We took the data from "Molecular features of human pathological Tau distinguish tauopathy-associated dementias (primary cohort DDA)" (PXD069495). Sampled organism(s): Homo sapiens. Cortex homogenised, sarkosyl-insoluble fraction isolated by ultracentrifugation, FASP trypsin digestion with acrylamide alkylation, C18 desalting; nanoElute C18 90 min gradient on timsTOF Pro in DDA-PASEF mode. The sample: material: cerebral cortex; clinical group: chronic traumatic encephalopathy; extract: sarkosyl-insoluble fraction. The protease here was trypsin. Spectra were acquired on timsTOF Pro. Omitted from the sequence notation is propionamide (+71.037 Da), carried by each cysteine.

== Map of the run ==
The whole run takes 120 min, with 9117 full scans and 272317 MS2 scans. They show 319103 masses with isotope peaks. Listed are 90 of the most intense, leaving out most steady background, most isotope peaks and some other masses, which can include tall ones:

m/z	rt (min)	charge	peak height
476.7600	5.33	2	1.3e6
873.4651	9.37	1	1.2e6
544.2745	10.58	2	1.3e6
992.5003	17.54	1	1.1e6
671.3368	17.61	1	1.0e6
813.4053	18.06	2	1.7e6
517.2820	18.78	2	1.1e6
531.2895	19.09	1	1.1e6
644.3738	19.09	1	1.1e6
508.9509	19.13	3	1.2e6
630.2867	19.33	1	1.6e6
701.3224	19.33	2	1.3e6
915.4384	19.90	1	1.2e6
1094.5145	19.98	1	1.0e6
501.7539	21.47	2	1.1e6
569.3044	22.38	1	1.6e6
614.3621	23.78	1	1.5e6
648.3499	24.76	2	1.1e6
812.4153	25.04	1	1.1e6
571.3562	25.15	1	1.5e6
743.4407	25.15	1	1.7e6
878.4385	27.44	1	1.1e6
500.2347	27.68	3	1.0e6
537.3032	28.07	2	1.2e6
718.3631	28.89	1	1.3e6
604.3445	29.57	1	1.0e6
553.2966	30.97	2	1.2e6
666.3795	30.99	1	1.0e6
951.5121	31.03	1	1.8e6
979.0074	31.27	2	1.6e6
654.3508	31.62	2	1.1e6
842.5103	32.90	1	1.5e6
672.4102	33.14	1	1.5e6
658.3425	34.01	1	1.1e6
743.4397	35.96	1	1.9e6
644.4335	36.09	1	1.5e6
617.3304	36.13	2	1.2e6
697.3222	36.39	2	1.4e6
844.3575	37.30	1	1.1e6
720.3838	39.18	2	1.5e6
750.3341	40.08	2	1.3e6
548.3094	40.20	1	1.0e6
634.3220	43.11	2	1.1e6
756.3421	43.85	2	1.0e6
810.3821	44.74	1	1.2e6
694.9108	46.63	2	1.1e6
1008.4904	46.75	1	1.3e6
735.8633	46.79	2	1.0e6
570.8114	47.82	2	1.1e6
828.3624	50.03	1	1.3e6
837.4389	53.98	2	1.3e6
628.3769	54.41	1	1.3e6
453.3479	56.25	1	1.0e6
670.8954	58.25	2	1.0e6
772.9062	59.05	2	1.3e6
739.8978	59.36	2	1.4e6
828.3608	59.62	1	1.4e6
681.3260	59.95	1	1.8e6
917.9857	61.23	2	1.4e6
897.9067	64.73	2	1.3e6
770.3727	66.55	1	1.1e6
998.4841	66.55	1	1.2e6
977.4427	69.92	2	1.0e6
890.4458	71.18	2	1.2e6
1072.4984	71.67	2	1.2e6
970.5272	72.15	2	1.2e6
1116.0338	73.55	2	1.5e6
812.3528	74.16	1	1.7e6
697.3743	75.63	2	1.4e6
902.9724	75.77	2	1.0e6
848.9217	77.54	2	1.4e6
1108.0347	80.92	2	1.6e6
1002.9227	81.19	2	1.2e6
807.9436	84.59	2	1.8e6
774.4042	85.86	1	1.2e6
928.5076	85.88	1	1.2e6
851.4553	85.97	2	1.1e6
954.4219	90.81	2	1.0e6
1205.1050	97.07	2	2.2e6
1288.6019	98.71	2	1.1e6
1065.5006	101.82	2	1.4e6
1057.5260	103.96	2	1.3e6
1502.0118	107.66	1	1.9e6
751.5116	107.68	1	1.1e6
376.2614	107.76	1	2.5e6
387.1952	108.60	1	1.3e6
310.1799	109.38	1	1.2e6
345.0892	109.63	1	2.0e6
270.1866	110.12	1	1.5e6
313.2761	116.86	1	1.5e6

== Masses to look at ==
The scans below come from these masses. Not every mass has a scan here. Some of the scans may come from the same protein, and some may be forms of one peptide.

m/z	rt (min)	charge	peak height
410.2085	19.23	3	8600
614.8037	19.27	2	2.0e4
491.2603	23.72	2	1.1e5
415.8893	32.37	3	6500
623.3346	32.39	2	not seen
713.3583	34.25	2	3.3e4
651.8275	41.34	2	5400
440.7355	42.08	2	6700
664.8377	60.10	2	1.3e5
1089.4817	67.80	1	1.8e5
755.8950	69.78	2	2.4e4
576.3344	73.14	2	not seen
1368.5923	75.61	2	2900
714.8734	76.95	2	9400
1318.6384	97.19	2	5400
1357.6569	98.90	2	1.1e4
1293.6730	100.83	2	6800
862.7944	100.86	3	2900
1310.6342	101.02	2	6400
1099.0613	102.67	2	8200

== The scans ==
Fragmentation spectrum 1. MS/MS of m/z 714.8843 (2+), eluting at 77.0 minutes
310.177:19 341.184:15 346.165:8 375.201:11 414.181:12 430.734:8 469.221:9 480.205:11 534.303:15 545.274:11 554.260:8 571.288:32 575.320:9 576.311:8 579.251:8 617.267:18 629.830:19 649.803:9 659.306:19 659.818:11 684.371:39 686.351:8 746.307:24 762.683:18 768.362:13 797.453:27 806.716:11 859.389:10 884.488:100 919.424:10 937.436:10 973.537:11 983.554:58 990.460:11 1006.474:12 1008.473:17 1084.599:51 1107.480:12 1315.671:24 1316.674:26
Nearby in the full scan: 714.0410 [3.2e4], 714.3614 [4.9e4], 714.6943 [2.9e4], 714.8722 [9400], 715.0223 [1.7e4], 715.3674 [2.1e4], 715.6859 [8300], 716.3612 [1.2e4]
Fragment ions: y2+ at 310.177, y4+ at 571.288, y5+ at 684.371, y6+ at 797.453, y7+ at 884.488, y8+ at 983.554, y9+ at 1084.599, y10++ at 629.830, y11+ at 1315.671, b5+ at 545.274, y4-NH3+ at 554.260, int(LNF) at 375.201, y11+ isotope at 1316.674
Best hit: IGCTVSLLNFYK
Confidence: 99%
Source protein: Dedicator of cytokinesis protein 4 (DOCK4, Q8N1I0)

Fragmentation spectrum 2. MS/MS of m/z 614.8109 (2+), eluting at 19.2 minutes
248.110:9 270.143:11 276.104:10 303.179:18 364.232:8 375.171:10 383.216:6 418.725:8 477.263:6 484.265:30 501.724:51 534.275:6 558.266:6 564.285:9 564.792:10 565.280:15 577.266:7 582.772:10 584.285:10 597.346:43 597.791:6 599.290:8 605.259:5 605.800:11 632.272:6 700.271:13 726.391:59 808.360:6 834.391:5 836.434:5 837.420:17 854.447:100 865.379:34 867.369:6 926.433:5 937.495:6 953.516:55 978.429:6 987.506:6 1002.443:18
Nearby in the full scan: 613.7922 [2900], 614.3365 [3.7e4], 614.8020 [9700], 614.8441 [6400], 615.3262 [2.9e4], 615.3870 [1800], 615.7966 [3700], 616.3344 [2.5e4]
Fragment ions: y3+ at 383.216, y4+ at 484.265, y5+ at 597.346, y6+ at 726.391, y7+ at 854.447, y8+ at 953.516, y8++ at 477.263, y9++ at 564.285, b2+ at 276.104, b3+ at 375.171, b5+ at 632.272, y7-H2O+ at 836.434, y7-NH3+ at 837.420, y7-H2O++ at 418.725, a2+ at 248.110, prec-H2O++ at 605.800, y9++ isotope at 564.792
Best hit: TCVQEITAHR
Confidence: 99%
Source protein: Striatin-4 (STRN4, Q9NRL3) (or a close relative)

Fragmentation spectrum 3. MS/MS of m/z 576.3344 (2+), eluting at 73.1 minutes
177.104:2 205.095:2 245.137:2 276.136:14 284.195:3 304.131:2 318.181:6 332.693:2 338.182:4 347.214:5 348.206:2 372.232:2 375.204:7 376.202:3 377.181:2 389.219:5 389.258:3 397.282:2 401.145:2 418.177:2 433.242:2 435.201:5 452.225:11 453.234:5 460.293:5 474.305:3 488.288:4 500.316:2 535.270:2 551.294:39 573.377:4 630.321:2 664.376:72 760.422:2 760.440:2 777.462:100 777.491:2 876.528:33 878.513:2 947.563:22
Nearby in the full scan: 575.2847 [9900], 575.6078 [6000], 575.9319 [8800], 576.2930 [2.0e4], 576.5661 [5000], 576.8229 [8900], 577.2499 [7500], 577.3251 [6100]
Fragment ions: y2+ at 338.182, y3+ at 452.225, y4+ at 551.294, y5+ at 664.376, y5++ at 332.693, y6+ at 777.462, y7+ at 876.528, y8+ at 947.563, b2+ at 205.095, b3+ at 276.136, b4+ at 375.204, b5+ at 488.288, y3-NH3+ at 435.201, y6-NH3+ at 760.440, a2+ at 177.104, a5+ at 460.293, int(AVL) at 284.195, int(FAV) at 318.181, int(VNY) at 377.181, int(AVLL) at 397.282
Best hit: GFAVLLVNYR
Confidence: 99%
Source protein: Acylamino-acid-releasing enzyme (APEH, P13798)

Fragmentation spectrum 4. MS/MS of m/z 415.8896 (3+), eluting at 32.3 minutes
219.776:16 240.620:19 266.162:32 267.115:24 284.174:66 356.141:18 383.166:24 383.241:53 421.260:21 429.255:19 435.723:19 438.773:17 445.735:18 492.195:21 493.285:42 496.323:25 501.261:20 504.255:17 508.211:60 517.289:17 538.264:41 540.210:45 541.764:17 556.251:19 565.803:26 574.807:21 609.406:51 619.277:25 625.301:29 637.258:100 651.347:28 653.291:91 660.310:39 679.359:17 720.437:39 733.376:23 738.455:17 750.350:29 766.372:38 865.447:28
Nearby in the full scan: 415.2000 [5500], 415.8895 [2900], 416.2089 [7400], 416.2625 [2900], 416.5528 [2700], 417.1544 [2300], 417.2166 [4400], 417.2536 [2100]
Fragment ions: y2+ at 284.174, y3+ at 383.241, y4+ at 496.323, y5+ at 609.406, y6+ at 738.455, y9++ at 517.289, y10++ at 574.807, b5+ at 508.211, b6+ at 637.258, b7+ at 750.350, y2-H2O+ at 266.162, y6-H2O+ at 720.437, y7-H2O++ at 429.255, y10-H2O++ at 565.803
Best hit: PDGTHELIVHK
Confidence: 99%
Source protein: Dedicator of cytokinesis protein 4 (DOCK4, Q8N1I0)

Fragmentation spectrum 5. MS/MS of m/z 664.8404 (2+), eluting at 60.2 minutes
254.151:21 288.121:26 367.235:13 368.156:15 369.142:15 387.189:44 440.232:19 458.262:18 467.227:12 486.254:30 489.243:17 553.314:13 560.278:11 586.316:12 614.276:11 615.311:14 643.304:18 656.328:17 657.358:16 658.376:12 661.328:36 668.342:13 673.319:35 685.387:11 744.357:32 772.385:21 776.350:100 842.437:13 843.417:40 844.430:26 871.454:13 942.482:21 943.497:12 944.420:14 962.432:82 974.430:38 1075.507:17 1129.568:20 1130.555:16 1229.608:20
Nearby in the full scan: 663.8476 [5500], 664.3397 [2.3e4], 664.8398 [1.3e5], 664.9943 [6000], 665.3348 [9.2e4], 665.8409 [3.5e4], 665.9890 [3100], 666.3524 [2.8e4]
Fragment ions: y4+ at 489.243, y5+ at 560.278, y6+ at 661.328, y7+ at 776.350, y8+ at 962.432, b3+ at 367.235, b4+ at 553.314, b5+ at 668.342, y8-H2O+ at 944.420, prec-NH3++ at 656.328, int(DTA) at 288.121
Best hit: (+26.02)-LQVWDTAGQER
Confidence: 90%
Source protein: Ras-related protein Rab-13 (RAB13, P51153)

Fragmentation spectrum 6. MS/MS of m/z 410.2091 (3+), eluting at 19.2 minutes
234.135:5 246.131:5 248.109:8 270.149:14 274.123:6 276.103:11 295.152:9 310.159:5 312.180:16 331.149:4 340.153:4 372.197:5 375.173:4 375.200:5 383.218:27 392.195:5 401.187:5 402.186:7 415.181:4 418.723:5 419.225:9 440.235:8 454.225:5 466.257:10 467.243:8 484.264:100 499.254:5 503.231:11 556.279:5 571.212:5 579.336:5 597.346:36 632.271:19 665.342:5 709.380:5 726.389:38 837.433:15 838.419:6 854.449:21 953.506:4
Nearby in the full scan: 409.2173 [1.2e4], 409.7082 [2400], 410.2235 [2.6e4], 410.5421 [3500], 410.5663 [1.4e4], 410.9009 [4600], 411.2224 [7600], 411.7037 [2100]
The same neutral mass as scan 2, at another charge and at about the same time. Shared peaks include that scan's b3+, b5+, y3+, y4+, y5+, y6+, y7+ and y8+.
Fragment ions: y2+ at 312.180, y3+ at 383.218, y4+ at 484.264, y5+ at 597.346, y6+ at 726.389, y7+ at 854.449, y8+ at 953.506, b2+ at 276.103, b3+ at 375.173, b4+ at 503.231, b5+ at 632.271, y2-NH3+ at 295.152, y4-H2O+ at 466.257, y4-NH3+ at 467.243, y5-H2O+ at 579.336, y7-NH3+ at 837.433, y7-H2O++ at 418.723, a2+ at 248.109, int(CV) at 274.123
Best hit: TCVQEITAHR
Confidence: 99%
Source protein: Striatin-4 (STRN4, Q9NRL3) (or a close relative)

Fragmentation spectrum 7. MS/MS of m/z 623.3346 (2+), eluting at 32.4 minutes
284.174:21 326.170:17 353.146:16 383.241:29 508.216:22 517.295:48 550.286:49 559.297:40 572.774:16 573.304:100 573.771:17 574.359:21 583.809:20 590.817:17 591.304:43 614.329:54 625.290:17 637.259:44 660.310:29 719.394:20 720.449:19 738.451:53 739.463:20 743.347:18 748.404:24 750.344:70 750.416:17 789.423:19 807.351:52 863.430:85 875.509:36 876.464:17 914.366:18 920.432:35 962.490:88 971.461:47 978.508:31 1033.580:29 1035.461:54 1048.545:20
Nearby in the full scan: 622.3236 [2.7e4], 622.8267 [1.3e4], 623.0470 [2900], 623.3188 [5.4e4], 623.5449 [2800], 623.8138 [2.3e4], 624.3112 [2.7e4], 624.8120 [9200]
Same neutral mass as scan 4, at another charge and at about the same time. Shared peaks include scan 4's b5+, b6+, b7+, y2+, y3+, y6+ and y9++.
Fragment ions: y2+ at 284.174, y3+ at 383.241, y6+ at 738.451, y7+ at 875.509, y9+ at 1033.580, y9++ at 517.295, b5+ at 508.216, b6+ at 637.259, b7+ at 750.344, b8+ at 863.430, b9+ at 962.490, b10++ at 550.286, y6-H2O+ at 720.449, b4-H2O+ at 353.146, prec-H2O++ at 614.329
Best hit: PDGTHELIVHK
Confidence: 99%
Source protein: Dedicator of cytokinesis protein 4 (DOCK4, Q8N1I0)

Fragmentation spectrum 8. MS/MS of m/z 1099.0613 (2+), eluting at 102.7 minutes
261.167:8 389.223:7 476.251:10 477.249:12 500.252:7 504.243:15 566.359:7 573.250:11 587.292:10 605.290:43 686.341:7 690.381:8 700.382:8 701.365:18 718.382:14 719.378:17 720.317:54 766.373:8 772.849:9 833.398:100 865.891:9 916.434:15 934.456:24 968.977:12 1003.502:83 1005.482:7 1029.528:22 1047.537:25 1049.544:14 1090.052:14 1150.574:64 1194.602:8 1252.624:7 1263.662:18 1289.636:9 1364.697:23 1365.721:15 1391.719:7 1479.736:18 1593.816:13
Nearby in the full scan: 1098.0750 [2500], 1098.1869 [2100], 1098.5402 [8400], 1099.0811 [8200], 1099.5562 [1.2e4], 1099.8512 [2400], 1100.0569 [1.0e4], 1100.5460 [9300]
Fragment ions: y4+ at 476.251, y6+ at 720.317, y9+ at 1003.502, y10+ at 1150.574, y11+ at 1263.662, y13+ at 1479.736, y17++ at 968.977, b3+ at 389.223, b4+ at 504.243, b5+ at 605.290, b6+ at 718.382, b7+ at 833.398, b8+ at 934.456, b9+ at 1047.537, b10+ at 1194.602, b12+ at 1364.697, b5-H2O+ at 587.292, b8-H2O+ at 916.434, b9-H2O+ at 1029.528, a6+ at 690.381, prec-H2O++ at 1090.052
Best hit: FLQDTLDTLFGILDENSQK
Confidence: 99%
Source protein: Dedicator of cytokinesis protein 4 (DOCK4, Q8N1I0)

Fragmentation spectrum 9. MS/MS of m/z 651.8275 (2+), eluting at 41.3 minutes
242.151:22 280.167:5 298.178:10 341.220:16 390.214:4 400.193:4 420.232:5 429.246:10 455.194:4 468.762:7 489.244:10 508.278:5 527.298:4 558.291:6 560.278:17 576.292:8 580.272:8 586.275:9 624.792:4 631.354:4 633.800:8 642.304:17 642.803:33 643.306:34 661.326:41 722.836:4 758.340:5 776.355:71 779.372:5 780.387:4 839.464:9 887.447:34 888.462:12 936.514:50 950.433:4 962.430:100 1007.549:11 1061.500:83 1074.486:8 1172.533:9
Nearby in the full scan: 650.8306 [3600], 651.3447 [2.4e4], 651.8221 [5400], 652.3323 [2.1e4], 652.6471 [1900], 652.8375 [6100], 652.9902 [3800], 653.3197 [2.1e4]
Relative to scan 5, the neutral mass is about 26.03 Da lighter. Shared peaks include scan 5's y4+, y5+, y6+, y7+ and y8+. Shifted by that mass: scan 5's b4+ to 527.298.
Fragment ions: y4+ at 489.244, y5+ at 560.278, y6+ at 661.326, y7+ at 776.355, y8+ at 962.430, y9+ at 1061.500, b2+ at 242.151, b3+ at 341.220, b4+ at 527.298, y7-H2O+ at 758.340, y10-NH3+ at 1172.533, y10-H2O++ at 586.275, prec-NH3++ at 643.306
Best hit: LQVWDTAGQER
Confidence: 99%
Source protein: Ras-related protein Rab-13 (RAB13, P51153)

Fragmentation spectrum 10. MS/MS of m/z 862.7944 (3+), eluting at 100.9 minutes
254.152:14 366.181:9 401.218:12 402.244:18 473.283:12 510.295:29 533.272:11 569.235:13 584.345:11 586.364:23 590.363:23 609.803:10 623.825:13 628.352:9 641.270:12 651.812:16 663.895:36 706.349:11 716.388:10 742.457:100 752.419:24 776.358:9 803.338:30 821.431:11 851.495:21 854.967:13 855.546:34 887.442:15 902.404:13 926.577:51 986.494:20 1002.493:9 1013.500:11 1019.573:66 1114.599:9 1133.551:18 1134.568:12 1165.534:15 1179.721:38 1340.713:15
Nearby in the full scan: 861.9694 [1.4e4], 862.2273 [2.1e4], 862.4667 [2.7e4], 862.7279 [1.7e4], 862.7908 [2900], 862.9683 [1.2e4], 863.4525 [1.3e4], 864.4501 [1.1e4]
Fragment ions: y6+ at 752.419, y7+ at 851.495, y9+ at 1019.573, y9++ at 510.295, y12+ at 1340.713, b11+ at 986.494, b12+ at 1133.551
Best hit: GSGALSQSQAVFLSSFPAVYSELLK
Confidence: 90%
Source protein: Dedicator of cytokinesis protein 4 (DOCK4, Q8N1I0)
Apparently also in the isolation window: TFIPGQGNNAYVFPGVALGVIAGGIR [z=3] - y4+ at 402.244, y5+ at 473.283, y6+ at 586.364, y8+ at 742.457, y9+ at 855.546, y10+ at 926.577, y13+ at 1179.721

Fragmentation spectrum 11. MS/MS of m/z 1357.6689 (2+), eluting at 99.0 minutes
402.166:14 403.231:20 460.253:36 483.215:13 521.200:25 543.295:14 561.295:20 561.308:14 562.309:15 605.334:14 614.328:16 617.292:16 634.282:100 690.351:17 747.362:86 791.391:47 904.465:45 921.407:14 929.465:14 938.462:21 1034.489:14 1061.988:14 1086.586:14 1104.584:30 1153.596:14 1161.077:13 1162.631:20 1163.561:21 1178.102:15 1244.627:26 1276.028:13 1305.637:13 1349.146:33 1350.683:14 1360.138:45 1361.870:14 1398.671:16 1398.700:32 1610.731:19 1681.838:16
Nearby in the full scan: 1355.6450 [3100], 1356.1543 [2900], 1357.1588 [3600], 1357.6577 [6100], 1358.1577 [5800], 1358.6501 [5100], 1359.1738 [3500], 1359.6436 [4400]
Fragment ions: y3+ at 403.231, y4+ at 460.253, y5+ at 561.295, y6+ at 690.351, y7+ at 791.391, y8+ at 904.465, y10+ at 1104.584, b4+ at 521.200, b5+ at 634.282, b6+ at 747.362, b7+ at 921.407, b8+ at 1034.489, b13+ at 1610.731, y5-H2O+ at 543.295, y10-H2O+ at 1086.586, prec-NH3++ at 1349.146
Best hit: NDYQLICIQDGYLSLLTETGEVR
Confidence: 99%
Source protein: Eukaryotic translation initiation factor 5A-2 (EIF5A2, Q9GZV4)

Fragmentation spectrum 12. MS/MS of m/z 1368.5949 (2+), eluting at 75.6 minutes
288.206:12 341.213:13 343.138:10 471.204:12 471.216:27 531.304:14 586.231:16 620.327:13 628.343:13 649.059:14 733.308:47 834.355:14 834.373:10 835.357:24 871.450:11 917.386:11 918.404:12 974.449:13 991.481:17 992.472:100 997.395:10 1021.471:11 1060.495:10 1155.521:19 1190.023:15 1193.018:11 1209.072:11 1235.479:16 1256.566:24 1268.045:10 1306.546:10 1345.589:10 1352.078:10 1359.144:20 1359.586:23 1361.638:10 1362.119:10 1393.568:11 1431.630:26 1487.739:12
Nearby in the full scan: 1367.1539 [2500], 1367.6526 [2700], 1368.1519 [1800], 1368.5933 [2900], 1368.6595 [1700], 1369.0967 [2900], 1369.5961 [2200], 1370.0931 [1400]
Fragment ions: y2+ at 288.206, y5+ at 620.327, y8+ at 992.472, y9+ at 1155.521, y10+ at 1256.566, y22++ at 1190.023, b4+ at 471.204, b5+ at 586.231, b6+ at 733.308, b7+ at 834.355, b13+ at 1306.546, b14+ at 1393.568, y8-H2O+ at 974.449, b8-H2O+ at 917.386, prec-H2O++ at 1359.586
Best hit: (+42.01)-ADEIDFTTGDAGASSTYPM(+15.99)QCSALR
Confidence: 99%
Source protein: Eukaryotic translation initiation factor 5A-2 (EIF5A2, Q9GZV4)

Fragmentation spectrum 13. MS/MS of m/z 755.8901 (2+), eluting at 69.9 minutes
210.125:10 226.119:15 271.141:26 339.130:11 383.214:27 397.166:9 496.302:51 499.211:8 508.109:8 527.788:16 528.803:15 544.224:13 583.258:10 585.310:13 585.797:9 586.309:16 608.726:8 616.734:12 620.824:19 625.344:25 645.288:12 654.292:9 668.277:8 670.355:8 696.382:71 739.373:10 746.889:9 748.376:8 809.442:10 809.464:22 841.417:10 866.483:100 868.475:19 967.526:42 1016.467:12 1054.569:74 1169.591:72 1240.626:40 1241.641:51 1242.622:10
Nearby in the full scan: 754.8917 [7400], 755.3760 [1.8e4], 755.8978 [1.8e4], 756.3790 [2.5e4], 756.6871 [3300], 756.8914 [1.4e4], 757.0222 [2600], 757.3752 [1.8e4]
Fragment ions: y3+ at 383.214, y4+ at 496.302, y5+ at 625.344, y6+ at 696.382, y7+ at 809.464, y8+ at 866.483, y9+ at 967.526, y10+ at 1054.569, y10++ at 527.788, y11+ at 1169.591, y11++ at 585.310, y12+ at 1240.626, y12++ at 620.824, y13++ at 670.355, b3+ at 271.141, b7+ at 645.288, prec-H2O++ at 746.889
Best hit: GNVADSTGLAELAHR
Confidence: 99%
Source protein: Isoform 1 of UDP-N-acetylglucosamine--peptide N-acetylglucosaminyltransferase 110 kDa subunit (OGT, O15294-3)

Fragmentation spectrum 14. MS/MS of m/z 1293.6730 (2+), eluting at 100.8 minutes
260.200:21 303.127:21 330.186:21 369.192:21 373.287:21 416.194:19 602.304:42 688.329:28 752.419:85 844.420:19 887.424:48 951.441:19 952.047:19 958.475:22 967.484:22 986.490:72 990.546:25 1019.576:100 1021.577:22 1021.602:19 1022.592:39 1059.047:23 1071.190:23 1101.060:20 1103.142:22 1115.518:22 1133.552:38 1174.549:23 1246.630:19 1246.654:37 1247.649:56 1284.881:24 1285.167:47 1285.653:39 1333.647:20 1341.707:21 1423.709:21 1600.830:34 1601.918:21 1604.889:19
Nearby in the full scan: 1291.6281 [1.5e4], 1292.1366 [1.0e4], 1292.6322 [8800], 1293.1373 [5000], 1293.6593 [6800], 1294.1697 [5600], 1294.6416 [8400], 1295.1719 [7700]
The same neutral mass as scan 10, at another charge and at about the same time. Shared peaks include that scan's b11+, b12+, y6+ and y9+.
Fragment ions: y2+ at 260.200, y3+ at 373.287, y6+ at 752.419, y9+ at 1019.576, y20++ at 1101.060, b8+ at 688.329, b10+ at 887.424, b11+ at 986.490, b12+ at 1133.552, b13+ at 1246.654, prec-NH3++ at 1285.167, b13+ isotope at 1247.649
Best hit: GSGALSQSQAVFLSSFPAVYSELLK
Confidence: 90%
Source protein: Dedicator of cytokinesis protein 4 (DOCK4, Q8N1I0)

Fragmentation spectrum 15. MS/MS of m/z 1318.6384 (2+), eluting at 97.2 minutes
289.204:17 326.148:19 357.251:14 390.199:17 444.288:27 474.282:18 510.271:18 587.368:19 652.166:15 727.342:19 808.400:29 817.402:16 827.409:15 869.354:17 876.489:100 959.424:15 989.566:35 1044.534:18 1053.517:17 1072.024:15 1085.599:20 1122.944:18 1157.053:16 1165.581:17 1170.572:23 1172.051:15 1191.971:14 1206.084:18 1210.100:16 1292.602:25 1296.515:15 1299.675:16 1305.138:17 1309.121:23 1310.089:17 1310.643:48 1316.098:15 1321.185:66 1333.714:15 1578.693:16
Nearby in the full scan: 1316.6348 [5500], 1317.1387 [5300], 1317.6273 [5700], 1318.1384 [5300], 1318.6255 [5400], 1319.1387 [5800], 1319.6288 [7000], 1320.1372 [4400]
Fragment ions: y3+ at 474.282, y4+ at 587.368, b3+ at 326.148, b5+ at 510.271, b10+ at 1053.517
Best hit: STHALSEVEVESDSFM(+15.99)NAVLWLR
Confidence: 60%
Source protein: Acylamino-acid-releasing enzyme (APEH, P13798), if the peptide is right

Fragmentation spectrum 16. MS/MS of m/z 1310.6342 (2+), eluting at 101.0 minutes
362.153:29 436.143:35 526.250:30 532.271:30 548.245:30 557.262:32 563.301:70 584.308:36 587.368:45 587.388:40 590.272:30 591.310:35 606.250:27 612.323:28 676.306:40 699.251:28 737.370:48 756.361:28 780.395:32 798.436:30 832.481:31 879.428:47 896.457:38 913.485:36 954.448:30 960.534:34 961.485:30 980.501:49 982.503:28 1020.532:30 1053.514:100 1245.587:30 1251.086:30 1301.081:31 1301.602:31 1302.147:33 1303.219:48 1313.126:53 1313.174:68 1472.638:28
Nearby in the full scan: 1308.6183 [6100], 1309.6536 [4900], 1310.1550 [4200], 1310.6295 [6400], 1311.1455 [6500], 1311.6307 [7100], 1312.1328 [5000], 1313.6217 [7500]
Fragment ions: y4+ at 587.368, b9+ at 954.448, b10+ at 1053.514, prec-NH3++ at 1302.147
Best hit: STHALSEVEVESDSFMNAVLWLR
Confidence: 60%
Source protein: Acylamino-acid-releasing enzyme (APEH, P13798), if the peptide is right

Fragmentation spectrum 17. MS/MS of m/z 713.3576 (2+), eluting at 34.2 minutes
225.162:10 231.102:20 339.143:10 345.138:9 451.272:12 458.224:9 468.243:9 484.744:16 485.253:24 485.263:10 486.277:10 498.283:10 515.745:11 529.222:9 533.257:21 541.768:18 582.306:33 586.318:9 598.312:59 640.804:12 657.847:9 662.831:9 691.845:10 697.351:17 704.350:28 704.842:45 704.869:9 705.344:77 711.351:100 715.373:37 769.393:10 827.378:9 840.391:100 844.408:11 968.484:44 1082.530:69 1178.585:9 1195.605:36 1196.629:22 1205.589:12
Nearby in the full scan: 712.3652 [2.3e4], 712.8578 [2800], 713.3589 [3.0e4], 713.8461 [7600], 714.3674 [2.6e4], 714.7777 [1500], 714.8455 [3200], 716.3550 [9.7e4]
Fragment ions: y3+ at 451.272, y4+ at 582.306, y5+ at 711.351, y6+ at 840.391, y7+ at 968.484, y7++ at 484.744, y8+ at 1082.530, y8++ at 541.768, y9+ at 1195.605, y9++ at 598.312, y10++ at 662.831, b2+ at 231.102, b4+ at 458.224, b5+ at 586.318, b6+ at 715.373, b7+ at 844.408, y8-NH3++ at 533.257, y9-NH3+ at 1178.585, b6-H2O+ at 697.351, b7-NH3+ at 827.378, prec-H2O++ at 704.350, prec-NH3++ at 704.842, prec-NH3++ isotope at 705.344
Best hit: TELNKEEMYIR
Confidence: 99%
Source protein: Dedicator of cytokinesis protein 4 (DOCK4, Q8N1I0)

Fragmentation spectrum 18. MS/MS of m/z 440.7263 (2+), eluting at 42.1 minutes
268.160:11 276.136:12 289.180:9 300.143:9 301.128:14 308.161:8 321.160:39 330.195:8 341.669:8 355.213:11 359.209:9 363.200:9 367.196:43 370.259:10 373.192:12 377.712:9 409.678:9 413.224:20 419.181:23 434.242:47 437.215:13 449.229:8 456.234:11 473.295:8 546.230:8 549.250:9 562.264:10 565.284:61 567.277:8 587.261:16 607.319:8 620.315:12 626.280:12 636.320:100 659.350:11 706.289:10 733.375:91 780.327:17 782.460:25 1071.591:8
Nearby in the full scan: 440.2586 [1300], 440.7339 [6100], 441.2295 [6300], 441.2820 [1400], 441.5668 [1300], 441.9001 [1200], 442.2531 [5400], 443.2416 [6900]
Fragment ions: y2+ at 321.160, y3+ at 434.242, y4+ at 565.284, y5+ at 636.320, y6+ at 733.375, y6++ at 367.196, int(PAML) at 413.224, int(MLC) at 419.181
Best hit: FPAMLCK
Confidence: 99%
Source protein: Acylamino-acid-releasing enzyme (APEH, P13798)

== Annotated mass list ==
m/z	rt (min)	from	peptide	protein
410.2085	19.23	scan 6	TCVQEITAHR	STRN4 (or a close relative)
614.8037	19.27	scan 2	TCVQEITAHR	STRN4 (or a close relative)
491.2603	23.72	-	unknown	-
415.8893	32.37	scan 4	PDGTHELIVHK	DOCK4
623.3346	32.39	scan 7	PDGTHELIVHK	DOCK4
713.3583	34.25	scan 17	TELNKEEMYIR	DOCK4
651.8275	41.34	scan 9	LQVWDTAGQER	RAB13
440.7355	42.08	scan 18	FPAMLCK	APEH
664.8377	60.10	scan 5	(+26.02)-LQVWDTAGQER	RAB13
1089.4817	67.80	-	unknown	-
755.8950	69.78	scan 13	GNVADSTGLAELAHR	OGT
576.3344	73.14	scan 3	GFAVLLVNYR	APEH
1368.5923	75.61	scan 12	(+42.01)-ADEIDFTTGDAGASSTYPM(+15.99)QCSALR	EIF5A2
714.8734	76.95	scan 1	IGCTVSLLNFYK	DOCK4
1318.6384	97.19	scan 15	STHALSEVEVESDSFM(+15.99)NAVLWLR (uncertain)	APEH, if the peptide is right
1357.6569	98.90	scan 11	NDYQLICIQDGYLSLLTETGEVR	EIF5A2
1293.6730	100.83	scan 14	GSGALSQSQAVFLSSFPAVYSELLK	DOCK4
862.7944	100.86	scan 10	GSGALSQSQAVFLSSFPAVYSELLK	DOCK4
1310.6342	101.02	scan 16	STHALSEVEVESDSFMNAVLWLR (uncertain)	APEH, if the peptide is right
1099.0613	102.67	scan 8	FLQDTLDTLFGILDENSQK	DOCK4

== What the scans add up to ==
- Scans 1, 4, 7, 8, 10, 14 and 17: 5 peptides of Dedicator of cytokinesis protein 4 (DOCK4, Q8N1I0). These scans cover residues 519-529, 615-633, 752-776 and 1179-1201 of its 1966 residues.
- Scans 3 and 18: 2 peptides of Acylamino-acid-releasing enzyme (APEH, P13798). These scans cover residues 521-527 and 529-538 of its 732 residues. Scans 15 and 16 may belong here too.
- Scans 11 and 12: 2 peptides of Eukaryotic translation initiation factor 5A-2 (EIF5A2, Q9GZV4). These scans cover residues 2-26 and 87-109 of its 153 residues.